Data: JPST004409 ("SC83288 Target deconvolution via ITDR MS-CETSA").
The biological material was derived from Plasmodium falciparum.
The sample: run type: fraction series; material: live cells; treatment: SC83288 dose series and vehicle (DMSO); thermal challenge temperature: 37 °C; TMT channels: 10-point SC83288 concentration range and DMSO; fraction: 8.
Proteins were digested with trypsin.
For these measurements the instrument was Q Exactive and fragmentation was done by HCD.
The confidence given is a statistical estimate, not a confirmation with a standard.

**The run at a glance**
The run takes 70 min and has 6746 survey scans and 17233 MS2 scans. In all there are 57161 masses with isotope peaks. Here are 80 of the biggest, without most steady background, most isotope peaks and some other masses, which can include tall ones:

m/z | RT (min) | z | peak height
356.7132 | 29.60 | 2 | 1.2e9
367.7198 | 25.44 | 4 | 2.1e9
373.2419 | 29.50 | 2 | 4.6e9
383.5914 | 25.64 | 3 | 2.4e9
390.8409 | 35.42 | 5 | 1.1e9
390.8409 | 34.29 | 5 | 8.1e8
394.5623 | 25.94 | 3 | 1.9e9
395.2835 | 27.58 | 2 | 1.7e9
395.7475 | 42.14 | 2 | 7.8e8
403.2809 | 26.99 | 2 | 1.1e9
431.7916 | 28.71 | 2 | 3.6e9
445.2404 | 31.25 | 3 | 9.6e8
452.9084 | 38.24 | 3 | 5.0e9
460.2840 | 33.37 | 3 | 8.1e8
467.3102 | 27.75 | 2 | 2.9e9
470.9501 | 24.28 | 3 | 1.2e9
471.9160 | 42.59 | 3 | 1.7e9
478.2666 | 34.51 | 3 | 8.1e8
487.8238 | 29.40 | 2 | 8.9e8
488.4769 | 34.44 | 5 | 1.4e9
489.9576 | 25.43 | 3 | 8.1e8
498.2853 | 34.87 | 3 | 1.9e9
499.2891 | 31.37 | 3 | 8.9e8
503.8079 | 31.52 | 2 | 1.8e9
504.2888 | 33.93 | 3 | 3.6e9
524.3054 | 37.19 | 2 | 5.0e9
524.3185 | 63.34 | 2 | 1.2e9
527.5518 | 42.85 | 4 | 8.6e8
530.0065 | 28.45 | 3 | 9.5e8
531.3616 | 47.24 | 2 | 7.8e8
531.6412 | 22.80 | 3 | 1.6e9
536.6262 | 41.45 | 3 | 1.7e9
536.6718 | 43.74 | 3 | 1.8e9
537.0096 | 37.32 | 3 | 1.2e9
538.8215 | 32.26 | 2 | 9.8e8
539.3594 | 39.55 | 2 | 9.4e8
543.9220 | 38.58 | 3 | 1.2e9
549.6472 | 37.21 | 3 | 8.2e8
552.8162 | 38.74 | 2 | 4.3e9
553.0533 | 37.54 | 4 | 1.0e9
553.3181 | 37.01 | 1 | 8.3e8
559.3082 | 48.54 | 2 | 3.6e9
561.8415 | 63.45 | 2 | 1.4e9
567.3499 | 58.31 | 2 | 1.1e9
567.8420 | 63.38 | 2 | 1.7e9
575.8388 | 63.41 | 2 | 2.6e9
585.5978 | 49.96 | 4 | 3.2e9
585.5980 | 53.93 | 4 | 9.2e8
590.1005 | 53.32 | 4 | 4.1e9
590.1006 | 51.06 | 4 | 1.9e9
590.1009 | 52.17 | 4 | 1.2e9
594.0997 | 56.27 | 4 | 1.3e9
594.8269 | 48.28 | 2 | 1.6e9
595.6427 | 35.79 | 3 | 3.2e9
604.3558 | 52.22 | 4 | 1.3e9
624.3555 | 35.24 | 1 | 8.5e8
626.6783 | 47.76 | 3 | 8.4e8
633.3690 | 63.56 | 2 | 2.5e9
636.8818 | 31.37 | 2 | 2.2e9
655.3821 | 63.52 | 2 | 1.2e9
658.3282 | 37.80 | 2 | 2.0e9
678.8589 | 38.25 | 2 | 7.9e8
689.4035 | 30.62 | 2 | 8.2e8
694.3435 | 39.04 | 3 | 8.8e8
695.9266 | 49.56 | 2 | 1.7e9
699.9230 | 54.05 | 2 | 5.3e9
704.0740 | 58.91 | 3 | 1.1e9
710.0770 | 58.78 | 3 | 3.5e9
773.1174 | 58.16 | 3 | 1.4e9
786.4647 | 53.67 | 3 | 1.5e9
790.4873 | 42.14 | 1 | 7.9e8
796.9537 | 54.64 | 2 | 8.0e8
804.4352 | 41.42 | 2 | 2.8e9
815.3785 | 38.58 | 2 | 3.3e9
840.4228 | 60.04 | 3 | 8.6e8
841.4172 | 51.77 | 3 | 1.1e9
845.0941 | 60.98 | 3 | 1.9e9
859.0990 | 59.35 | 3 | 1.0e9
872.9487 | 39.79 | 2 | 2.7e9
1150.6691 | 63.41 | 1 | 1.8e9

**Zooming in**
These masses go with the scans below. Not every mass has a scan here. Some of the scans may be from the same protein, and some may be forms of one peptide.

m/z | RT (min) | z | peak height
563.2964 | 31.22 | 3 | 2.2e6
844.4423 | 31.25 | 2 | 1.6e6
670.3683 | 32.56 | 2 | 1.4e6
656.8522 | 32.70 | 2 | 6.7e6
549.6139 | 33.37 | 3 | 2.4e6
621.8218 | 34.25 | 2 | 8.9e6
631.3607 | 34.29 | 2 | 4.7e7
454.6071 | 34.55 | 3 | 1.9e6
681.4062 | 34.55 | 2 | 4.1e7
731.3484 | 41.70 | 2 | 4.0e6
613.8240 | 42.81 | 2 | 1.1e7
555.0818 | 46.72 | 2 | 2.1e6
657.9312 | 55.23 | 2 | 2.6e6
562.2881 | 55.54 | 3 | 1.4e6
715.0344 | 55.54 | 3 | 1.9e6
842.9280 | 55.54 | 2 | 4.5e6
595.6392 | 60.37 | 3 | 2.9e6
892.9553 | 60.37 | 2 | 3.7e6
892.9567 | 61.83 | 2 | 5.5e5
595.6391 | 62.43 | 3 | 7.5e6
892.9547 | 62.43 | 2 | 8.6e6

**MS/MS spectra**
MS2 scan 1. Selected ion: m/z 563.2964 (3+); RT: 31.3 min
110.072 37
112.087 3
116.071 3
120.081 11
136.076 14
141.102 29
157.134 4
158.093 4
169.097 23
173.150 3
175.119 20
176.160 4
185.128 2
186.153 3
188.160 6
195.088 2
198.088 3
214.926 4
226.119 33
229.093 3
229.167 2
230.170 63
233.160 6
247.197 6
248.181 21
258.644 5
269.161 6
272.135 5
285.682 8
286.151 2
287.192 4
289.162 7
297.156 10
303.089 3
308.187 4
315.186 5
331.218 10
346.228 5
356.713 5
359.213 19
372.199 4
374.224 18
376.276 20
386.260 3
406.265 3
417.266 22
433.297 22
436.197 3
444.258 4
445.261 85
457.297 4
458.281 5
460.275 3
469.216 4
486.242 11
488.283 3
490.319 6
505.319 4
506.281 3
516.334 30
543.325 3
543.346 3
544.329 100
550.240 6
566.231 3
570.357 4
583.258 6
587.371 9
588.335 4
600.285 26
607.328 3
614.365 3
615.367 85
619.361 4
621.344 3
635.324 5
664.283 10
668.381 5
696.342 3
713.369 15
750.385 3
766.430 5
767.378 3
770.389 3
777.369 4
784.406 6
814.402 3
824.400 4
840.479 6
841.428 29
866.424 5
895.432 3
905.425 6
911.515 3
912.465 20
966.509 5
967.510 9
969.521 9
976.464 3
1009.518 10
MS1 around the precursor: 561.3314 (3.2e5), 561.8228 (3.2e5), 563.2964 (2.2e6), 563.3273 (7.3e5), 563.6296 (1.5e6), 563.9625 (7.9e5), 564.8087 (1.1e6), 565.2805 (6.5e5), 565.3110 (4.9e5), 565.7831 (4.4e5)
Matched peaks: 112.087 = immonium R-NH3 | 158.093 = y1-NH3 | 175.119 = y1 | 226.119 = int PAG | 230.170 = cleaved tag | 272.135 = y2-NH3 | 287.192 = b1 | 289.162 = y2 | 297.156 = int APAG | 346.228 = a2 | 372.199 = y3-CH4SO | 374.224 = b2 | 417.266 = a3 | 436.197 = y3 | 445.261 = b3 | 486.242 = y4-CH4SO | 516.334 = a4 | 544.329 = b4 | 550.240 = y4 | 587.371 = a5 | 600.285 = y5-CH4SO | 615.367 = b5 | 664.283 = y5 | 713.369 = y6-CH4SO | 777.369 = y6 | 784.406 = y7-CH4SO | 840.479 = b8 | 841.428 = y8-CH4SO | 905.425 = y8 | 911.515 = b9 | 912.465 = y9-CH4SO | 976.464 = y9 | 1009.518 = y10-CH4SO
Leading candidate: [+229.1629]-GSAVAPAGALNNM[+15.9949]NR
Conf.: very high, 99%
Lower-ranked matches: none
From: Importin alpha re-exporter, putative (PF3D7_0932800, Q8I2I8)

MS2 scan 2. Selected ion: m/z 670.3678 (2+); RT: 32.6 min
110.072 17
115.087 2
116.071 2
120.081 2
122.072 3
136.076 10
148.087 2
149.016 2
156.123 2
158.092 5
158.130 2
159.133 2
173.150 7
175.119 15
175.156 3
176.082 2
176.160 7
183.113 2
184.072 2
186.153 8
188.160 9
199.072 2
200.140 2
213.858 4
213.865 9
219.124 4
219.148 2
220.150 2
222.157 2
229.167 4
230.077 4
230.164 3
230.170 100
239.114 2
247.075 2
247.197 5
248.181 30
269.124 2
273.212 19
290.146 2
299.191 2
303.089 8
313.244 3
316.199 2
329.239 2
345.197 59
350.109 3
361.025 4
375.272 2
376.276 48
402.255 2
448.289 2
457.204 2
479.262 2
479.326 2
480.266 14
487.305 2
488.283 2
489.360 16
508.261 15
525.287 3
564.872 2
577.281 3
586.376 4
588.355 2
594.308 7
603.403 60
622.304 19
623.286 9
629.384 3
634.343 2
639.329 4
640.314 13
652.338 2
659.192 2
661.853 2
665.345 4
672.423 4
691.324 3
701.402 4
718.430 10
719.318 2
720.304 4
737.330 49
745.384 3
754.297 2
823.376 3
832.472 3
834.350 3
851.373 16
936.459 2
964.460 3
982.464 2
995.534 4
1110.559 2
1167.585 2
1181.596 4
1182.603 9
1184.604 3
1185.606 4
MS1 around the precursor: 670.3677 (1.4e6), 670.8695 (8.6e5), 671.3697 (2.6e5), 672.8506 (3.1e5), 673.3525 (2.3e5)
Matched peaks: 136.076 = immonium Y | 230.077 = int NN[+0.9840] | 230.170 = cleaved tag | 345.197 = b1 | 376.276 = y1 | 457.204 = int NN[+0.9840]NI | 480.266 = a2 | 489.360 = y2 | 508.261 = b2 | 586.376 = y3-NH3 | 594.308 = a3 | 603.403 = y3 | 622.304 = b3 | 661.853 = parent-NH3^2+ | 701.402 = y4-NH3 | 718.430 = y4 | 719.318 = b4-H2O | 720.304 = b4-NH3 | 737.330 = b4 | 823.376 = a5 | 832.472 = y5 | 834.350 = b5-NH3 | 851.373 = b5 | 936.459 = a6 | 964.460 = b6 | 995.534 = y6
Leading candidate: [+229.1629]-DYNN[+0.9840]NIK[+229.1629]
Conf.: very high, 99%
Lower-ranked matches: none
From: Importin alpha re-exporter, putative (PF3D7_0932800, Q8I2I8)

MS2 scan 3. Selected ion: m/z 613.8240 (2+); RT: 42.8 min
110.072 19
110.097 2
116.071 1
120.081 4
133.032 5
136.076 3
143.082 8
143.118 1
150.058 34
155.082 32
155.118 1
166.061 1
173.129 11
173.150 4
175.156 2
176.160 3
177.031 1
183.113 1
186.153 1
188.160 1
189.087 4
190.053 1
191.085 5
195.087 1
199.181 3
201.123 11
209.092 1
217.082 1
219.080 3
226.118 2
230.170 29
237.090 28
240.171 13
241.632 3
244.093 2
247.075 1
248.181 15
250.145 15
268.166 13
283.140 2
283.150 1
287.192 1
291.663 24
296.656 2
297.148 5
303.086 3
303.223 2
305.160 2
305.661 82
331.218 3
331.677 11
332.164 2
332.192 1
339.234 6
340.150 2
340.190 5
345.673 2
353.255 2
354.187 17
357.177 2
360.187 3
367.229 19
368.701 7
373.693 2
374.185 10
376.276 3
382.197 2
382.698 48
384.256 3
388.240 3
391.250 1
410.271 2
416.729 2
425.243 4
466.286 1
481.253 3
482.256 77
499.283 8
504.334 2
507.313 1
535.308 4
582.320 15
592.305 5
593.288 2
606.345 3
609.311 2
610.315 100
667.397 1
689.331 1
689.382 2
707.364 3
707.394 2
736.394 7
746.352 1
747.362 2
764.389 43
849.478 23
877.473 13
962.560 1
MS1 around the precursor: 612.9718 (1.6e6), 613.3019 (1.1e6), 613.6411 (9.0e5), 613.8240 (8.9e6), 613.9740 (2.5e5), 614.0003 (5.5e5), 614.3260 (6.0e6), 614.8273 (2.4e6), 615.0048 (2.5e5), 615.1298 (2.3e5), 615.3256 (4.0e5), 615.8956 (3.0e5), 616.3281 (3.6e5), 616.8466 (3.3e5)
Matched peaks: 110.072 = immonium H | 150.058 = y1 | 155.082 = int PG | 173.129 = int LS-CO | 183.113 = int LS-H2O | 201.123 = int LS | 219.080 = y2-H2O | 226.118 = int QP | 230.170 = cleaved tag | 237.090 = y2 | 244.093 = int DQ | 268.166 = int PGL | 283.140 = int QPG | 332.164 = y3-H2O | 339.234 = a1 | 345.673 = b4-NH3^2+ | 354.187 = b4^2+ | 367.229 = b1 | 373.693 = b5-H2O^2+ | 374.185 = b5-NH3^2+ | 382.698 = b5^2+ | 482.256 = b2 | 582.320 = a3 | 592.305 = b3-H2O | 593.288 = b3-NH3 | 610.315 = b3 | 707.364 = b4 | 736.394 = a5 | 747.362 = b5-NH3 | 764.389 = b5 | 849.478 = a6 | 877.473 = b6
Leading candidate: [+229.1629]-HDQPGLLSM
Conf.: very high, 99%
Lower-ranked matches: none
From: Peptidyl-prolyl cis-trans isomerase (Q25756)

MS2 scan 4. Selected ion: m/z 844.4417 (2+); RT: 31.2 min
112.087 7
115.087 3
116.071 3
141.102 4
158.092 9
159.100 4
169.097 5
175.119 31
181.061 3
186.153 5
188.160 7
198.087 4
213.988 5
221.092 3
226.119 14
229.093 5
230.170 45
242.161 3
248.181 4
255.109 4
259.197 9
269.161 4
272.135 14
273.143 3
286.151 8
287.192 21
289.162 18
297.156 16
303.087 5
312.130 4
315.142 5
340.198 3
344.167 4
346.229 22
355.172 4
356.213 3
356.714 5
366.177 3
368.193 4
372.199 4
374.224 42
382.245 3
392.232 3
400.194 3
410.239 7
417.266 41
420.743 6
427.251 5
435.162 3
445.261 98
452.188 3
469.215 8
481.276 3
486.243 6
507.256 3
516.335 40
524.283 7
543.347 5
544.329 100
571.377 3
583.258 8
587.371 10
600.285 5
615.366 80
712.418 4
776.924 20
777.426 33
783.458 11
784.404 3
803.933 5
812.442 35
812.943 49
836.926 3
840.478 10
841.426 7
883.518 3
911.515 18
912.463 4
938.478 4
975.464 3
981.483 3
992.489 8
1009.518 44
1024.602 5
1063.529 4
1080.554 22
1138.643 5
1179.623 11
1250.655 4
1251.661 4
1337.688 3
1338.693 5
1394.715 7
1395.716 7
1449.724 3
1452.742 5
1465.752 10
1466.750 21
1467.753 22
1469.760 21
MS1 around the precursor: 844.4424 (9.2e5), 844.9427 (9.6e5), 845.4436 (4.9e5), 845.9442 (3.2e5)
The same neutral mass as scan 1, at another charge and at about the same time. Shared peaks include scan 1's b2, b3, b4, b5, b8, b9, y1 and y2.
Matched peaks: 112.087 = immonium R-NH3 | 141.102 = int AP-CO | 158.092 = y1-NH3 | 169.097 = int AP | 175.119 = y1 | 226.119 = int PAG | 229.093 = int NN | 230.170 = cleaved tag | 259.197 = a1 | 272.135 = y2-NH3 | 287.192 = b1 | 289.162 = y2 | 297.156 = int APAG | 346.229 = a2 | 356.213 = b2-H2O | 372.199 = y3-CH4SO | 374.224 = b2 | 410.239 = int PAGAL | 417.266 = a3 | 427.251 = b3-H2O | 445.261 = b3 | 486.243 = y4-CH4SO | 516.335 = a4 | 524.283 = int PAGALN | 544.329 = b4 | 587.371 = a5 | 600.285 = y5-CH4SO | 615.366 = b5 | 712.418 = b6 | 783.458 = b7 | 784.404 = y7-CH4SO | 812.442 = parent-CH4SO^2+ | 812.943 = parent-CH4SO^2+ 13C | 840.478 = b8 | 841.426 = y8-CH4SO | 883.518 = a9 | 911.515 = b9 | 912.463 = y9-CH4SO | 1009.518 = y10-CH4SO | 1024.602 = b10 | 1080.554 = y11-CH4SO | 1138.643 = b11 | 1179.623 = y12-CH4SO | 1250.655 = y13-CH4SO | 1251.661 = y13-CH4SO 13C | 1337.688 = y14-CH4SO | 1338.693 = y14-CH4SO 13C
Leading candidate: [+229.1629]-GSAVAPAGALNNM[+15.9949]NR
Conf.: very high, 99%
Lower-ranked matches: none
From: Importin alpha re-exporter, putative (PF3D7_0932800, Q8I2I8)

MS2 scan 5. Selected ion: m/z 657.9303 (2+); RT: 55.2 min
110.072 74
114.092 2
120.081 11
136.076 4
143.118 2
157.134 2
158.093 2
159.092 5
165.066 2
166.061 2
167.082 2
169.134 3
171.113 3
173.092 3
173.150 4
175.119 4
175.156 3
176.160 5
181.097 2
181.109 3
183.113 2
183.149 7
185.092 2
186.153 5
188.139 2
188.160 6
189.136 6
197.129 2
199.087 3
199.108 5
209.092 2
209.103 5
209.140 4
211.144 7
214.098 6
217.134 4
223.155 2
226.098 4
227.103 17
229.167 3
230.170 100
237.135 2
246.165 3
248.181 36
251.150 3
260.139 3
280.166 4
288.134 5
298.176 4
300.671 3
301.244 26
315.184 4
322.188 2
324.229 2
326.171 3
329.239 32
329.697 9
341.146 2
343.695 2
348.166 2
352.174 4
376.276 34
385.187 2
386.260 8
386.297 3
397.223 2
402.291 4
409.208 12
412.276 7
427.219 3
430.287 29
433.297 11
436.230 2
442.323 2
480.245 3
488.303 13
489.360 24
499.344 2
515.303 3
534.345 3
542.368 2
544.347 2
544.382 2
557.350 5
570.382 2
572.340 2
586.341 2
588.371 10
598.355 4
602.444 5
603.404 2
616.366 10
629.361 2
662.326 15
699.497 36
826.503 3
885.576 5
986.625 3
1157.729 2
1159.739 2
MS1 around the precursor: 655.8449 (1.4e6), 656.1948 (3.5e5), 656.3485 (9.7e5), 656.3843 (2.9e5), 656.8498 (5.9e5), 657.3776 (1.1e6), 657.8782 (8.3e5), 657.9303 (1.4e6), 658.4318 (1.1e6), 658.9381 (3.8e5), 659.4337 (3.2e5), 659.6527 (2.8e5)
Matched peaks: 159.092 = immonium W | 230.170 = cleaved tag | 301.244 = a1 | 324.229 = int PIL | 329.239 = b1 | 376.276 = y1 | 385.187 = int TWP | 397.223 = int WPI | 402.291 = a2 | 412.276 = b2-H2O | 430.287 = b2 | 489.360 = y2 | 588.371 = a3 | 598.355 = b3-H2O | 602.444 = y3 | 616.366 = b3 | 699.497 = y4 | 826.503 = b5 | 885.576 = y5 | 986.625 = y6
Leading candidate: [+229.1629]-VTWPILK[+229.1629]
Conf.: very high, 99%
Lower-ranked matches: none
From: Single-strand telomeric DNA-binding protein GBP2, putative (PF3D7_1006800, Q8IJX3)

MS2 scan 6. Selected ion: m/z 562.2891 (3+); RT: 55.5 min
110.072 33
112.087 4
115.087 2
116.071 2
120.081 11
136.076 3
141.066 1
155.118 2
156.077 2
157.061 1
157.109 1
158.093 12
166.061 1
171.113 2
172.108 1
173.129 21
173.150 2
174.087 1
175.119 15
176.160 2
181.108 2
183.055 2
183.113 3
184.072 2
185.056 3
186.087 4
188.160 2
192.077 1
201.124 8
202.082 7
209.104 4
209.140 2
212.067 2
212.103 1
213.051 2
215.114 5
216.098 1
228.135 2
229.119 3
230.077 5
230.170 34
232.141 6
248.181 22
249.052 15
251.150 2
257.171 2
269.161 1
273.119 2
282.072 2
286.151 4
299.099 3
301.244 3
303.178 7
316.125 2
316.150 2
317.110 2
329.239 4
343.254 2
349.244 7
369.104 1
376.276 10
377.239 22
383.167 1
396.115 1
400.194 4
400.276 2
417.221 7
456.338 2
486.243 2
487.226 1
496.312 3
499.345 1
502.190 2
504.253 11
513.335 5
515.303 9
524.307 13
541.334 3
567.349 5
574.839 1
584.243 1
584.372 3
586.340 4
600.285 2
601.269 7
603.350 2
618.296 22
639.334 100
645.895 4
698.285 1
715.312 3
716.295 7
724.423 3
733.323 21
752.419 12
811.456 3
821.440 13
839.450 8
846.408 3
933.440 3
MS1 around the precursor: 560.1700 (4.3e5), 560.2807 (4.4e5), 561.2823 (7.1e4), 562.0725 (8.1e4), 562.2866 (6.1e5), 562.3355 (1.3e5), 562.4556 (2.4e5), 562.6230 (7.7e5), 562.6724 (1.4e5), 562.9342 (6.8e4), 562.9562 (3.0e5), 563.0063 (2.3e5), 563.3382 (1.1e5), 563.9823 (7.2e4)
Matched peaks: 112.087 = immonium R-NH3 | 120.081 = immonium F | 157.109 = y1-H2O | 158.093 = y1-NH3 | 173.129 = int IS-CO | 174.087 = int NS-CO | 175.119 = y1 | 183.113 = int IS-H2O | 184.072 = int NS-H2O | 186.087 = int NA | 201.124 = int IS | 202.082 = int NS | 215.114 = y2-NH3 | 229.119 = int DI | 230.077 = int DN | 230.170 = cleaved tag | 232.141 = y2 | 273.119 = int SNA | 286.151 = y3-NH3 | 299.099 = int DNS-H2O | 303.178 = y3 | 316.125 = int NSN | 316.150 = int DIS | 317.110 = int DNS | 349.244 = a1 | 377.239 = b1 | 400.194 = y4-NH3 | 417.221 = y4 | 486.243 = y5-H2O | 487.226 = y5-NH3 | 496.312 = a2 | 504.253 = y5 | 524.307 = b2 | 600.285 = y6-H2O | 601.269 = y6-NH3 | 618.296 = y6 | 639.334 = b3 | 715.312 = y7-H2O | 716.295 = y7-NH3 | 724.423 = a4 | 733.323 = y7 | 752.419 = b4 | 811.456 = a5 | 821.440 = b5-H2O | 839.450 = b5 | 846.408 = y8 | 933.440 = y9
Leading candidate: [+229.1629]-FFDISIDNSNAGR
Conf.: very high, 99%
Lower-ranked matches: none
From: Peptidyl-prolyl cis-trans isomerase (Q25756)

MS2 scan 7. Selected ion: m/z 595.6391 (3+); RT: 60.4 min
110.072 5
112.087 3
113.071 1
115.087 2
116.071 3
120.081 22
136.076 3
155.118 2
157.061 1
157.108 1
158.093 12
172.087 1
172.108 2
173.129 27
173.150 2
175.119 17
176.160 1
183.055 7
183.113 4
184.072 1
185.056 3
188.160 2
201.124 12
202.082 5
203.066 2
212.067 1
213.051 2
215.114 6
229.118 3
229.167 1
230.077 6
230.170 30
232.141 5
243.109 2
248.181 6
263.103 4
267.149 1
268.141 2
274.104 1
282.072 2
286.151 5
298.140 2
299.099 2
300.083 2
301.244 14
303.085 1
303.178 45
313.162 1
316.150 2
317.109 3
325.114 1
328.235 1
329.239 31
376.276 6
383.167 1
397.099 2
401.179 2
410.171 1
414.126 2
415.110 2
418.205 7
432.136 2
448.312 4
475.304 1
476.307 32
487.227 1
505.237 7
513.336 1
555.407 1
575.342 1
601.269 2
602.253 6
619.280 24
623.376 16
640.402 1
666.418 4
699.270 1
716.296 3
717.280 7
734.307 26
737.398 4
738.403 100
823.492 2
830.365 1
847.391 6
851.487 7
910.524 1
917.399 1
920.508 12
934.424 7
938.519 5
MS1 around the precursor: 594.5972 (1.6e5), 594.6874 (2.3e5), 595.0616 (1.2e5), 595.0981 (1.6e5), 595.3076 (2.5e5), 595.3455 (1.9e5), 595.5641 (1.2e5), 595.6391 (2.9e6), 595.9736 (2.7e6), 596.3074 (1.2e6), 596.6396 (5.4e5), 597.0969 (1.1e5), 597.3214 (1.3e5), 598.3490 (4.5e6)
Relative to scan 6, this peptide measures about 100.05 Da heavier. Shared peaks include that scan's y1, y2 and y3.
Matched peaks: 112.087 = immonium R-NH3 | 120.081 = immonium F | 157.108 = y1-H2O | 158.093 = y1-NH3 | 173.129 = int IS-CO | 175.119 = y1 | 183.113 = int IS-H2O | 184.072 = int NS-H2O | 185.056 = int SN[+0.9840]-H2O | 201.124 = int IS | 202.082 = int NS | 203.066 = int SN[+0.9840] | 215.114 = y2-NH3 | 229.118 = int DI | 230.077 = int DN | 230.170 = cleaved tag | 232.141 = y2 | 263.103 = int FD | 274.104 = int SN[+0.9840]A | 286.151 = y3-NH3 | 298.140 = int DIS-H2O | 299.099 = int DNS-H2O | 301.244 = a1 | 303.178 = y3 | 316.150 = int DIS | 317.109 = int DNS | 329.239 = b1 | 401.179 = y4-NH3 | 410.171 = int FFD | 418.205 = y4 | 432.136 = int DNSN[+0.9840] | 448.312 = a2 | 476.307 = b2 | 487.227 = y5-H2O | 505.237 = y5 | 601.269 = y6-H2O | 602.253 = y6-NH3 | 619.280 = y6 | 623.376 = b3 | 716.296 = y7-H2O | 717.280 = y7-NH3 | 734.307 = y7 | 738.403 = b4 | 823.492 = a5 | 830.365 = y8-NH3 | 847.391 = y8 | 851.487 = b5 | 910.524 = a6 | 917.399 = y9-NH3 | 920.508 = b6-H2O | 934.424 = y9 | 938.519 = b6
Leading candidate: [+229.1629]-VFFDISIDNSN[+0.9840]AGR
Conf.: very high, 99%
Lower-ranked matches: none
From: Peptidyl-prolyl cis-trans isomerase (Q25756)

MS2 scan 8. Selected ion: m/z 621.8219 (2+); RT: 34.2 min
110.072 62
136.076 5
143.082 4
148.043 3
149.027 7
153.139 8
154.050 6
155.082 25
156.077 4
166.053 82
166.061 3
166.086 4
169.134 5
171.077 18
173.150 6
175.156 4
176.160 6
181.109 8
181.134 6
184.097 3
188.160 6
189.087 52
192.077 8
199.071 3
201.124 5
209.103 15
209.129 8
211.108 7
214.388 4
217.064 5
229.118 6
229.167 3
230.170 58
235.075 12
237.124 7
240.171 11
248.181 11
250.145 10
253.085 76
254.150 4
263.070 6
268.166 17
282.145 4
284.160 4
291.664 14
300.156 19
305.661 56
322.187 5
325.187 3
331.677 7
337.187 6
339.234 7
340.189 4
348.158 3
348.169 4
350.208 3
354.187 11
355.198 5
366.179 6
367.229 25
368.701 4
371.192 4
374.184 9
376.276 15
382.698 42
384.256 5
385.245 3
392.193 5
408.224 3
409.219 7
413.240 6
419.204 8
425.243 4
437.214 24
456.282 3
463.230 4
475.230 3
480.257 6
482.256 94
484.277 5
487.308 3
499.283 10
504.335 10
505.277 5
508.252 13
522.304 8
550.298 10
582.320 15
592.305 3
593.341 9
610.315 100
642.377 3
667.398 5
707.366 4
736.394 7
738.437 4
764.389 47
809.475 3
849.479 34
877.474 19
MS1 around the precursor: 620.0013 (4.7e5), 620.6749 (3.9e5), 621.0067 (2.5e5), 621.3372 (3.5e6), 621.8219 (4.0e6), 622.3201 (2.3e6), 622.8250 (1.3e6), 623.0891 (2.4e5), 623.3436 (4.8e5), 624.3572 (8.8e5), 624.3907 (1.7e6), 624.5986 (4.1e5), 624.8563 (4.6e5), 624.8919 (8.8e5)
Against scan 3, the neutral mass is about 16.00 Da heavier. Recurring here: scan 3's b1, b2, b3, b4, b4^2+, b5, b5^2+ and b6. Moved by the same mass: that scan's y1 to 166.053, y2 to 253.085.
Matched peaks: 110.072 = immonium H | 148.043 = y1-H2O | 155.082 = int PG | 166.053 = y1 | 189.087 = y2-CH4SO | 201.124 = int LS | 230.170 = cleaved tag | 235.075 = y2-H2O | 253.085 = y2 | 268.166 = int PGL | 339.234 = a1 | 348.158 = y3-H2O | 354.187 = b4^2+ | 367.229 = b1 | 374.184 = b5-NH3^2+ | 382.698 = b5^2+ | 482.256 = b2 | 582.320 = a3 | 592.305 = b3-H2O | 610.315 = b3 | 707.366 = b4 | 736.394 = a5 | 764.389 = b5 | 849.479 = a6 | 877.474 = b6
Leading candidate: [+229.1629]-HDQPGLLSM[+15.9949]
Conf.: very high, 99%
Lower-ranked matches: none
From: Peptidyl-prolyl cis-trans isomerase (Q25756)

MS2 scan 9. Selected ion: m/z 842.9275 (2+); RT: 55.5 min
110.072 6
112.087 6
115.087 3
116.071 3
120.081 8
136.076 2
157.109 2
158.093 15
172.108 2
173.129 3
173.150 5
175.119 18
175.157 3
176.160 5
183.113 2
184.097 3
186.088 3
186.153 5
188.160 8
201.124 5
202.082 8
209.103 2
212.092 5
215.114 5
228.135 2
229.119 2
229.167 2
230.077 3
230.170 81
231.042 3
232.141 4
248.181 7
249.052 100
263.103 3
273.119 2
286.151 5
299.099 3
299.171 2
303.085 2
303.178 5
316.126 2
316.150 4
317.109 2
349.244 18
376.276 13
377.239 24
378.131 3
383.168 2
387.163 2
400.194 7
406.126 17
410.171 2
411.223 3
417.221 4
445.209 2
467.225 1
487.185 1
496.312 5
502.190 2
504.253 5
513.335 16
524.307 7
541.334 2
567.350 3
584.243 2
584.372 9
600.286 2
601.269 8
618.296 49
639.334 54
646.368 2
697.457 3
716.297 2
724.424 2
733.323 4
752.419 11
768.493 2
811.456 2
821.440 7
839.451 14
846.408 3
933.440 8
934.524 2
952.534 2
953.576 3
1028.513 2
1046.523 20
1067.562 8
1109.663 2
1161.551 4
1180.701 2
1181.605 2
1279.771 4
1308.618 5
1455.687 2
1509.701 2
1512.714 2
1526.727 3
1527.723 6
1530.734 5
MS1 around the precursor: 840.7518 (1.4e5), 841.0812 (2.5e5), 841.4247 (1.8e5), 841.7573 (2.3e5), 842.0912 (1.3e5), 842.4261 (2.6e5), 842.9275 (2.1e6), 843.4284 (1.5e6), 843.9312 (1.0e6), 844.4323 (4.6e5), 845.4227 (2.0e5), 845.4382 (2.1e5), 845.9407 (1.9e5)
Same neutral mass as scan 6, in a different charge state and at about the same time. Shared peaks include that scan's y2, y3, y4, y5, y6, y7, y8 and y9.
Matched peaks: 112.087 = immonium R-NH3 | 120.081 = immonium F | 157.109 = y1-H2O | 158.093 = y1-NH3 | 173.129 = int IS-CO | 175.119 = y1 | 183.113 = int IS-H2O | 186.088 = int NA | 201.124 = int IS | 202.082 = int NS | 215.114 = y2-NH3 | 229.119 = int DI | 230.077 = int DN | 230.170 = cleaved tag | 232.141 = y2 | 263.103 = int FD | 273.119 = int SNA | 286.151 = y3-NH3 | 299.099 = int DNS-H2O | 303.178 = y3 | 316.126 = int NSN | 316.150 = int DIS | 317.109 = int DNS | 349.244 = a1 | 377.239 = b1 | 387.163 = int NSNA | 400.194 = y4-NH3 | 417.221 = y4 | 467.225 = y9^2+ | 496.312 = a2 | 504.253 = y5 | 524.307 = b2 | 600.286 = y6-H2O | 601.269 = y6-NH3 | 618.296 = y6 | 639.334 = b3 | 716.297 = y7-NH3 | 724.424 = a4 | 733.323 = y7 | 752.419 = b4 | 811.456 = a5 | 821.440 = b5-H2O | 839.451 = b5 | 846.408 = y8 | 933.440 = y9 | 934.524 = b6-H2O | 952.534 = b6 | 1028.513 = y10-H2O | 1046.523 = y10 | 1067.562 = b7 | 1161.551 = y11 | 1181.605 = b8 | 1308.618 = y12
Leading candidate: [+229.1629]-FFDISIDNSNAGR
Conf.: very high, 99%
Lower-ranked matches: none
From: Peptidyl-prolyl cis-trans isomerase (Q25756)

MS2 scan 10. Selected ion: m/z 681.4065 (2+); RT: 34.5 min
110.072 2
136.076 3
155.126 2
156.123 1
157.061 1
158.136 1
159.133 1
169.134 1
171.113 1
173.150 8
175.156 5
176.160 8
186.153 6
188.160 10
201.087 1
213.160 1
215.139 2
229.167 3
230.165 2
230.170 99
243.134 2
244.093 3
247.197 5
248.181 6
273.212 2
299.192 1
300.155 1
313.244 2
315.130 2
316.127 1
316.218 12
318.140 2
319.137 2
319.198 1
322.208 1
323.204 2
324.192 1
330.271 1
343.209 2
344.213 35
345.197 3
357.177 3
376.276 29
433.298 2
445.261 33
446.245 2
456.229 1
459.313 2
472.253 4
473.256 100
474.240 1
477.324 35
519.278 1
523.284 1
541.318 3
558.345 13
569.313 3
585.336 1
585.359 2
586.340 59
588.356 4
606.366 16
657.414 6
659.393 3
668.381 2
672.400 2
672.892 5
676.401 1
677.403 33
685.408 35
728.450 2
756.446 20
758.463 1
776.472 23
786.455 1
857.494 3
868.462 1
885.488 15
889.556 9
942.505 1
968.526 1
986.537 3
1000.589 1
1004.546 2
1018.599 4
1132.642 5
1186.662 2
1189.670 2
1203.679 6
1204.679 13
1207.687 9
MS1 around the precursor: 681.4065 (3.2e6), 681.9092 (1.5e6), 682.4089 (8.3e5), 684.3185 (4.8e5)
Matched peaks: 171.113 = int VA | 201.087 = int AE | 213.160 = int IV | 215.139 = int EI-CO | 230.170 = cleaved tag | 243.134 = int EI | 300.155 = int VAE | 316.218 = a1 | 344.213 = b1 | 376.276 = y1 | 445.261 = a2 | 456.229 = b2-NH3 | 459.313 = y2-H2O | 473.256 = b2 | 477.324 = y2 | 558.345 = a3 | 569.313 = b3-NH3 | 586.340 = b3 | 588.356 = y3-H2O | 606.366 = y3 | 657.414 = a4 | 659.393 = y4-H2O | 668.381 = b4-NH3 | 672.400 = parent-H2O^2+ | 672.892 = parent-NH3^2+ | 677.403 = y4 | 685.408 = b4 | 728.450 = a5 | 756.446 = b5 | 758.463 = y5-H2O | 776.472 = y5 | 857.494 = a6 | 868.462 = b6-NH3 | 885.488 = b6 | 889.556 = y6 | 968.526 = b7-H2O | 986.537 = b7 | 1000.589 = y7-H2O | 1018.599 = y7
Leading candidate: [+229.1629]-NEIVAETK[+229.1629]
Conf.: very high, 99%
Lower-ranked matches: none
From: GTPase-activating protein, putative (PF3D7_0904000, Q8I3A9)

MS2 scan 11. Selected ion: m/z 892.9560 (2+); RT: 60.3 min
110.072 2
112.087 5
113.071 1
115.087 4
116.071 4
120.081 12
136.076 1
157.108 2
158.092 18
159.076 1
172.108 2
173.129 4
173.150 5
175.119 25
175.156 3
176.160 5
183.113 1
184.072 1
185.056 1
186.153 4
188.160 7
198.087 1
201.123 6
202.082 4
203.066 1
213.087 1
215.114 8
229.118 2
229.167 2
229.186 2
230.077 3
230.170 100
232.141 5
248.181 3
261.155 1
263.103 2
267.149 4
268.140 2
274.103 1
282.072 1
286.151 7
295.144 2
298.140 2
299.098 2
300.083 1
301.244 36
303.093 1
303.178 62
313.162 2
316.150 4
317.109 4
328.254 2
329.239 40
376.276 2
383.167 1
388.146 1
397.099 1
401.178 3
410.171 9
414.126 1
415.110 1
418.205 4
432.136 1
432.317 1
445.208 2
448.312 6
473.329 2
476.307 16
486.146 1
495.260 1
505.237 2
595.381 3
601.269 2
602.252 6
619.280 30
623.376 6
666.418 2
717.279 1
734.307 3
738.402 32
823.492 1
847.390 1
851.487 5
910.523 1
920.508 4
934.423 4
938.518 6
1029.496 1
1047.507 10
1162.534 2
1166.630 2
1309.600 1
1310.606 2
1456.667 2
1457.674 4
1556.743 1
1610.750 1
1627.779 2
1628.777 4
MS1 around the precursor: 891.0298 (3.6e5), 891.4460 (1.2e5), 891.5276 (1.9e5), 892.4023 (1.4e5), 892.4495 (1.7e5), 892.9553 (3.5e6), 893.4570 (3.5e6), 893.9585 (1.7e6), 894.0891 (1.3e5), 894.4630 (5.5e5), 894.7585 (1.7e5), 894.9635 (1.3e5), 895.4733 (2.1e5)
Same neutral mass as scan 7, in a different charge state and at about the same time. Recurring here: scan 7's y2, y3, y4, y5, y6, y7, y8 and y9.
Matched peaks: 112.087 = immonium R-NH3 | 120.081 = immonium F | 157.108 = y1-H2O | 158.092 = y1-NH3 | 173.129 = int IS-CO | 175.119 = y1 | 183.113 = int IS-H2O | 184.072 = int NS-H2O | 185.056 = int SN[+0.9840]-H2O | 201.123 = int IS | 202.082 = int NS | 203.066 = int SN[+0.9840] | 215.114 = y2-NH3 | 229.118 = int DI | 230.077 = int DN | 230.170 = cleaved tag | 232.141 = y2 | 263.103 = int FD | 267.149 = int FF-CO | 274.103 = int SN[+0.9840]A | 286.151 = y3-NH3 | 295.144 = int FF | 298.140 = int DIS-H2O | 299.098 = int DNS-H2O | 301.244 = a1 | 303.178 = y3 | 316.150 = int DIS | 317.109 = int DNS | 329.239 = b1 | 388.146 = int NSN[+0.9840]A | 401.178 = y4-NH3 | 410.171 = int FFD | 418.205 = y4 | 432.136 = int DNSN[+0.9840] | 448.312 = a2 | 476.307 = b2 | 505.237 = y5 | 595.381 = a3 | 601.269 = y6-H2O | 602.252 = y6-NH3 | 619.280 = y6 | 623.376 = b3 | 717.279 = y7-NH3 | 734.307 = y7 | 738.402 = b4 | 823.492 = a5 | 847.390 = y8 | 851.487 = b5 | 910.523 = a6 | 920.508 = b6-H2O | 934.423 = y9 | 938.518 = b6 | 1029.496 = y10-H2O | 1047.507 = y10 | 1162.534 = y11 | 1166.630 = b8 | 1309.600 = y12 | 1310.606 = y12 13C | 1456.667 = y13
Leading candidate: [+229.1629]-VFFDISIDNSN[+0.9840]AGR
Conf.: very high, 99%
Lower-ranked matches: none
From: Peptidyl-prolyl cis-trans isomerase (Q25756)

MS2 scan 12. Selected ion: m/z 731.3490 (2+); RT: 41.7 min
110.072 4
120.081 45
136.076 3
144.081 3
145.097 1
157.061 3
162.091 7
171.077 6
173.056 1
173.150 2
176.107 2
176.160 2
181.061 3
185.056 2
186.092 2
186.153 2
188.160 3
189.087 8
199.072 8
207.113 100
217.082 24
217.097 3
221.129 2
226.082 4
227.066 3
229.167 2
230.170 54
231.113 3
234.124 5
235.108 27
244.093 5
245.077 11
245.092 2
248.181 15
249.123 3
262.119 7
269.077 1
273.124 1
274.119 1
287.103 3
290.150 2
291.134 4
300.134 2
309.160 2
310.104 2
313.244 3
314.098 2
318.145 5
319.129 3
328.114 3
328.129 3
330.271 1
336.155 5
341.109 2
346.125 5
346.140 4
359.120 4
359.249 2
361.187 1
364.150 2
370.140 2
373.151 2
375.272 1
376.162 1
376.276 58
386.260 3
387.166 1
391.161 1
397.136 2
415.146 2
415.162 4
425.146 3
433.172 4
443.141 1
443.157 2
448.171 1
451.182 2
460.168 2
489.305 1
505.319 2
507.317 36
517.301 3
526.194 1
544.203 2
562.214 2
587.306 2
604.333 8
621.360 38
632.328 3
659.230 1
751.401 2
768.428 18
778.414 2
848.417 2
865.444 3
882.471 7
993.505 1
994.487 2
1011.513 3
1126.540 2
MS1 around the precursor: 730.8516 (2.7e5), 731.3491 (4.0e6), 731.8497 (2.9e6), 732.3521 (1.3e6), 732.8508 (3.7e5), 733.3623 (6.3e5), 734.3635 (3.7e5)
Matched peaks: 120.081 = immonium F | 189.087 = int TD-CO | 199.072 = int TD-H2O | 207.113 = a2 | 217.082 = int TD | 217.097 = b2-H2O | 221.129 = int FT-CO | 226.082 = int EN-H2O | 227.066 = int DE-H2O | 230.170 = cleaved tag | 231.113 = int FT-H2O | 234.124 = int NF-CO | 235.108 = b2 | 244.093 = int EN | 245.077 = int DE | 249.123 = int FT | 262.119 = int NF | 318.145 = b3-H2O | 328.114 = int TDE-H2O | 336.155 = b3 | 341.109 = int DEN-H2O | 346.125 = int TDE | 346.140 = int FTD-H2O | 359.120 = int DEN | 359.249 = y1-NH3 | 364.150 = int FTD | 373.151 = int ENF-H2O | 376.162 = int NFN | 376.276 = y1 | 391.161 = int ENF | 433.172 = b4-H2O | 451.182 = b4 | 460.168 = int TDEN | 489.305 = y2-H2O | 507.317 = y2 | 562.214 = b5-H2O | 604.333 = y3-NH3 | 621.360 = y3 | 751.401 = y4-NH3 | 768.428 = y4 | 865.444 = y5-NH3 | 882.471 = y5 | 993.505 = y6-H2O | 994.487 = y6-NH3 | 1011.513 = y6 | 1126.540 = y7
Leading candidate: SFTDENFNMK[+229.1629]
Conf.: very high, 99%
Lower-ranked matches: none
From: Peptidyl-prolyl cis-trans isomerase (Q25756)

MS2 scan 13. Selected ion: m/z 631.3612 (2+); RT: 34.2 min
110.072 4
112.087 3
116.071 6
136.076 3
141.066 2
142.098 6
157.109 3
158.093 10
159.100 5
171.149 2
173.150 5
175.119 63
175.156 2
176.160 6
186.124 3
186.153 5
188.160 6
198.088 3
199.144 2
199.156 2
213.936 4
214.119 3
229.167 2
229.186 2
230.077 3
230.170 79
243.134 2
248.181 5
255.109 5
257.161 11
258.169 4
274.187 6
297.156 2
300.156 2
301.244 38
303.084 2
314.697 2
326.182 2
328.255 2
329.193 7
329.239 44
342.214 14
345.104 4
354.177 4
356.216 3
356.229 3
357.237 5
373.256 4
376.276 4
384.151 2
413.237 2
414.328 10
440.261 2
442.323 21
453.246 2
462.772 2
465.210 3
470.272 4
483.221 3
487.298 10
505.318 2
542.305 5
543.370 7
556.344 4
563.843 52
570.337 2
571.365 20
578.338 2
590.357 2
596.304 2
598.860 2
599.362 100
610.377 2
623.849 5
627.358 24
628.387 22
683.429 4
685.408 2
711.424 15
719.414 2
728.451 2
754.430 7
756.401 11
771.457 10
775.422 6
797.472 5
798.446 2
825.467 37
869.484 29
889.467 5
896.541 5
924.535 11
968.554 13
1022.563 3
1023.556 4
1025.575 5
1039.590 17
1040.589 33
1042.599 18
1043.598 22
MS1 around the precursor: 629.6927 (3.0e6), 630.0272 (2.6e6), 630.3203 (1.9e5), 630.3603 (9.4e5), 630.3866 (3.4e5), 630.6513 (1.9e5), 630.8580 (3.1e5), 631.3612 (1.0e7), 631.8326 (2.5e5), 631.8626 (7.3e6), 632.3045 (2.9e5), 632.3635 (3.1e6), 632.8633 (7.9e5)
Matched peaks: 112.087 = immonium R-NH3 | 157.109 = y1-H2O | 158.093 = y1-NH3 | 175.119 = y1 | 230.170 = cleaved tag | 257.161 = y2-NH3 | 274.187 = y2 | 300.156 = int IEG | 301.244 = a1 | 329.239 = b1 | 356.229 = y3-NH3 | 373.256 = y3 | 414.328 = a2 | 442.323 = b2 | 470.272 = y4-NH3 | 487.298 = y4 | 543.370 = a3 | 570.337 = y5-CH4SO | 571.365 = b3 | 599.362 = parent-CH4SO^2+ | 610.377 = b4-H2O | 627.358 = y6-CH4SO | 628.387 = b4 | 711.424 = b5-CH4SO | 756.401 = y7-CH4SO | 775.422 = b5 | 825.467 = b6-CH4SO | 869.484 = y8-CH4SO | 889.467 = b6 | 924.535 = b7-CH4SO
Leading candidate: [+229.1629]-VIEGM[+15.9949]NVVR
Conf.: very high, 99%
Lower-ranked matches: none
From: Peptidyl-prolyl cis-trans isomerase (Q25756)

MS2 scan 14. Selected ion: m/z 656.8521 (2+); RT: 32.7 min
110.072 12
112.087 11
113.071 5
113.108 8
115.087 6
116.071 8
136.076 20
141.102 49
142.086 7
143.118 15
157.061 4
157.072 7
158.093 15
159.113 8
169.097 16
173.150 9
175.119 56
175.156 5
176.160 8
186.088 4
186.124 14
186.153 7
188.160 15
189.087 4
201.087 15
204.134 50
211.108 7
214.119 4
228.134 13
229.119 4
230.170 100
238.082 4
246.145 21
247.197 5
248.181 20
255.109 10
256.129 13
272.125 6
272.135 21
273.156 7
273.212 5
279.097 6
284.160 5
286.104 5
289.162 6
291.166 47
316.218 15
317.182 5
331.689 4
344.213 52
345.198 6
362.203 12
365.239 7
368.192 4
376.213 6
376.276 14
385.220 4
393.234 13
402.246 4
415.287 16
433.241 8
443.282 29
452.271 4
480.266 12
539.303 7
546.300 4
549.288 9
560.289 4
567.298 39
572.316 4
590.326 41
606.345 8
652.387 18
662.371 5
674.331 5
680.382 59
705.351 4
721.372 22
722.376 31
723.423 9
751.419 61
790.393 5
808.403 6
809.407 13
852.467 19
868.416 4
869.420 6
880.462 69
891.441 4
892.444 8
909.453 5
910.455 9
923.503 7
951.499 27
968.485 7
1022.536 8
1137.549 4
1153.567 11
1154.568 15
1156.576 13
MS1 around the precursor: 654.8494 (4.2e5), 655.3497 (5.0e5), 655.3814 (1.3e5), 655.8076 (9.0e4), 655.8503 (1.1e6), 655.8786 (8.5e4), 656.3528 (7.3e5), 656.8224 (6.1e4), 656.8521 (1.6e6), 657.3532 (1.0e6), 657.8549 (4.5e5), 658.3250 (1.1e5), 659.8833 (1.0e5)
Matched peaks: 112.087 = immonium R-NH3 | 136.076 = immonium Y | 158.093 = y1-NH3 | 175.119 = y1 | 230.170 = cleaved tag | 272.135 = y2-NH3 | 289.162 = y2 | 316.218 = a1 | 344.213 = b1 | 385.220 = y3-NH3 | 402.246 = y3 | 415.287 = a2 | 443.282 = b2 | 572.316 = y5-H2O | 590.326 = y5 | 606.345 = b3 | 705.351 = y6 | 721.372 = b4 | 722.376 = b4 13C | 790.393 = b5-H2O | 808.403 = b5 | 809.407 = b5 13C | 868.416 = y7 | 869.420 = y7 13C | 891.441 = b6-H2O | 892.444 = b6-H2O 13C | 909.453 = b6 | 910.455 = b6 13C | 1022.536 = b7
Leading candidate: [+229.1629]-NVYDSTLNR via the M+2 peak
Conf.: very high, 99%
Lower-ranked matches: none
From: Importin alpha re-exporter, putative (PF3D7_0932800, Q8I2I8)

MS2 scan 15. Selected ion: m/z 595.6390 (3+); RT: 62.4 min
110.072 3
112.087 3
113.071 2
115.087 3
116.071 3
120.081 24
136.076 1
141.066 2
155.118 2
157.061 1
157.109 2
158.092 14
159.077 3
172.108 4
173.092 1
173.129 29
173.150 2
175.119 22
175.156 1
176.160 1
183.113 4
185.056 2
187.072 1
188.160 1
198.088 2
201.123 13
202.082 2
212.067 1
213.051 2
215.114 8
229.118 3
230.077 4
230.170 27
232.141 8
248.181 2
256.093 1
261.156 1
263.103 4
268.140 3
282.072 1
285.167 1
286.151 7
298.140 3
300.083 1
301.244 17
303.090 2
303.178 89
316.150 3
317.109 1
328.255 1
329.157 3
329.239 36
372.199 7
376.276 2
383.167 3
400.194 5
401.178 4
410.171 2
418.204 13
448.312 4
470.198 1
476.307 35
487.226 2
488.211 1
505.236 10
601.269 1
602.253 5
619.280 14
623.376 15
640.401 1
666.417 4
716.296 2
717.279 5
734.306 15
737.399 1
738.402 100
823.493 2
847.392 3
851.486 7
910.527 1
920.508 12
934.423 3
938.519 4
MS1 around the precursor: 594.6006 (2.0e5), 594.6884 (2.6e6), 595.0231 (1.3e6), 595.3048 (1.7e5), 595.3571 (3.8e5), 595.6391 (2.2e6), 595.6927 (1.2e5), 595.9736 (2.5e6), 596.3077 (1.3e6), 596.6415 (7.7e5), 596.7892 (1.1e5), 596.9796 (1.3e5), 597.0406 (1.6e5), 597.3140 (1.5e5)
Same precursor as scan 7, but 2 min later. The peaks in common include scan 7's y2, y3, y4, y5, y6, y7, y8 and y9.
Matched peaks: 112.087 = immonium R-NH3 | 120.081 = immonium F | 157.109 = y1-H2O | 158.092 = y1-NH3 | 159.077 = int N[+0.9840]A-CO | 173.129 = int IS-CO | 175.119 = y1 | 183.113 = int IS-H2O | 187.072 = int N[+0.9840]A | 201.123 = int IS | 202.082 = int NS | 215.114 = y2-NH3 | 229.118 = int DI | 230.077 = int DN | 230.170 = cleaved tag | 232.141 = y2 | 263.103 = int FD | 285.167 = y3-H2O | 286.151 = y3-NH3 | 298.140 = int DIS-H2O | 301.244 = a1 | 303.178 = y3 | 316.150 = int DIS | 317.109 = int DNS | 329.239 = b1 | 400.194 = y4-H2O | 401.178 = y4-NH3 | 410.171 = int FFD | 418.204 = y4 | 448.312 = a2 | 476.307 = b2 | 487.226 = y5-H2O | 488.211 = y5-NH3 | 505.236 = y5 | 601.269 = y6-H2O | 602.253 = y6-NH3 | 619.280 = y6 | 623.376 = b3 | 716.296 = y7-H2O | 717.279 = y7-NH3 | 734.306 = y7 | 738.402 = b4 | 823.493 = a5 | 847.392 = y8 | 851.486 = b5 | 910.527 = a6 | 920.508 = b6-H2O | 934.423 = y9 | 938.519 = b6
Leading candidate: [+229.1629]-VFFDISIDNSN[+0.9840]AGR
Conf.: very high, 99%
Lower-ranked matches: none
From: Peptidyl-prolyl cis-trans isomerase (Q25756)

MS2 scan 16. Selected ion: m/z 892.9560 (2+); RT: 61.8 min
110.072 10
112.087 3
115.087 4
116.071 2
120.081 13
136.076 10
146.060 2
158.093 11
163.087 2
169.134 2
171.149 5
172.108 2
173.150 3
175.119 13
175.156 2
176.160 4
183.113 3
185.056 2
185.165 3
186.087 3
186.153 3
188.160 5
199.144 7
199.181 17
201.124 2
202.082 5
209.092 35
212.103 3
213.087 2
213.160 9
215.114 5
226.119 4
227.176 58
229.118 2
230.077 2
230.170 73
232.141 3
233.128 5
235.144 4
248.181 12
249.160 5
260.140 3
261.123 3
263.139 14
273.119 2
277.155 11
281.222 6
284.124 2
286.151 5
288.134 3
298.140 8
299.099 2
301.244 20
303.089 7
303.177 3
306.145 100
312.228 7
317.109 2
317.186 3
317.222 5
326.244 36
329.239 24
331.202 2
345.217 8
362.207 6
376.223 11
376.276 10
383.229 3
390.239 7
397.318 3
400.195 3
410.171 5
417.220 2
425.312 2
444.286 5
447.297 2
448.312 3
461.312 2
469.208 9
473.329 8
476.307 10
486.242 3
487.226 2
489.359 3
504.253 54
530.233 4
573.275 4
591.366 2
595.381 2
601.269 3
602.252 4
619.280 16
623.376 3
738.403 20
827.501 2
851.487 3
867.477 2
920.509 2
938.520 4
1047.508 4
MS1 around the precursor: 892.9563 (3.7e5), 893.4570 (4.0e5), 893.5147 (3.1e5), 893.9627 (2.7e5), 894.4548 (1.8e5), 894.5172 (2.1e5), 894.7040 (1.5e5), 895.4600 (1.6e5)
The same precursor as scan 11. A modification may sit on another residue here, which would move the fragments between the two sites. The peaks in common include that scan's b4, b5, b6, y1, y2, y3, y6 and y10.
Matched peaks: 112.087 = immonium R-NH3 | 120.081 = immonium F | 158.093 = y1-NH3 | 175.119 = y1 | 215.114 = y2-NH3 | 230.170 = cleaved tag | 232.141 = y2 | 273.119 = int SNA | 286.151 = y3-NH3 | 299.099 = int N[+0.9840]SN-H2O | 301.244 = a1 | 303.177 = y3 | 317.109 = int N[+0.9840]SN | 329.239 = b1 | 400.195 = y4-NH3 | 410.171 = int FFD | 417.220 = y4 | 448.312 = a2 | 476.307 = b2 | 486.242 = y5-H2O | 487.226 = y5-NH3 | 504.253 = y5 | 595.381 = a3 | 601.269 = y6-H2O | 602.252 = y6-NH3 | 619.280 = y6 | 623.376 = b3 | 738.403 = b4 | 851.487 = b5 | 920.509 = b6-H2O | 938.520 = b6 | 1047.508 = y10
Leading candidate: [+229.1629]-VFFDISIDN[+0.9840]SNAGR
Conf.: very high, 99%
Lower-ranked matches: none
From: Peptidyl-prolyl cis-trans isomerase (Q25756)

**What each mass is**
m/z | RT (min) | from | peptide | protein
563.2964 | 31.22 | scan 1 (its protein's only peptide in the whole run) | [+229.1629]-GSAVAPAGALNNM[+15.9949]NR | Importin alpha re-exporter, putative (Q8I2I8) (rests on one peptide)
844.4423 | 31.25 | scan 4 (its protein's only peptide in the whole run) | [+229.1629]-GSAVAPAGALNNM[+15.9949]NR | Importin alpha re-exporter, putative (Q8I2I8) (rests on one peptide)
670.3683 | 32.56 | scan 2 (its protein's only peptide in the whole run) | [+229.1629]-DYNN[+0.9840]NIK[+229.1629] | Importin alpha re-exporter, putative (Q8I2I8) (rests on one peptide)
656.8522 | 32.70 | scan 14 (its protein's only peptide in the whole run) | [+229.1629]-NVYDSTLNR via the M+2 peak | Importin alpha re-exporter, putative (Q8I2I8) (rests on one peptide)
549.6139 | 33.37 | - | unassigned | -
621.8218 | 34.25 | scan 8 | [+229.1629]-HDQPGLLSM[+15.9949] | Peptidyl-prolyl cis-trans isomerase (Q25756)
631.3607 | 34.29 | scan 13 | [+229.1629]-VIEGM[+15.9949]NVVR | Peptidyl-prolyl cis-trans isomerase (Q25756)
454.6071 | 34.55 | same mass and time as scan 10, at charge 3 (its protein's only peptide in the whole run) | [+229.1629]-NEIVAETK[+229.1629] | GTPase-activating protein, putative (Q8I3A9) (rests on one peptide)
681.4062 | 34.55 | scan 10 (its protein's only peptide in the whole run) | [+229.1629]-NEIVAETK[+229.1629] | GTPase-activating protein, putative (Q8I3A9) (rests on one peptide)
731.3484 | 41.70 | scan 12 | SFTDENFNMK[+229.1629] | Peptidyl-prolyl cis-trans isomerase (Q25756)
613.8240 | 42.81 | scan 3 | [+229.1629]-HDQPGLLSM | Peptidyl-prolyl cis-trans isomerase (Q25756)
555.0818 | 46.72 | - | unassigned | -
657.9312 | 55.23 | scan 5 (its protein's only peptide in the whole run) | [+229.1629]-VTWPILK[+229.1629] | Single-strand telomeric DNA-binding protein GBP2, putative (Q8IJX3) (rests on one peptide)
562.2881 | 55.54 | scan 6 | [+229.1629]-FFDISIDNSNAGR | Peptidyl-prolyl cis-trans isomerase (Q25756)
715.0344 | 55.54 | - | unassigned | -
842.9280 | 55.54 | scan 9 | [+229.1629]-FFDISIDNSNAGR | Peptidyl-prolyl cis-trans isomerase (Q25756)
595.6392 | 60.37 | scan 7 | [+229.1629]-VFFDISIDNSN[+0.9840]AGR | Peptidyl-prolyl cis-trans isomerase (Q25756)
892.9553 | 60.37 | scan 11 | [+229.1629]-VFFDISIDNSN[+0.9840]AGR | Peptidyl-prolyl cis-trans isomerase (Q25756)
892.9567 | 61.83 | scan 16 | [+229.1629]-VFFDISIDN[+0.9840]SNAGR | Peptidyl-prolyl cis-trans isomerase (Q25756)
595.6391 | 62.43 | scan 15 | [+229.1629]-VFFDISIDNSN[+0.9840]AGR | Peptidyl-prolyl cis-trans isomerase (Q25756)
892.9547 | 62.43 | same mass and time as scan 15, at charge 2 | [+229.1629]-VFFDISIDNSN[+0.9840]AGR | Peptidyl-prolyl cis-trans isomerase (Q25756)

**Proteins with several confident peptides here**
- Scans 1, 2, 4 and 14: 3 peptides of Importin alpha re-exporter, putative (PF3D7_0932800, Q8I2I8). These scans cover residues 63-71, 320-326 and 501-515 of its 1342 residues.
- Scans 3, 6, 7, 8, 9, 11, 12, 13, 15 and 16: 5 peptides of Peptidyl-prolyl cis-trans isomerase (Q25756). These scans cover residues 7-20, 89-107 and 139-147 of its 171 residues.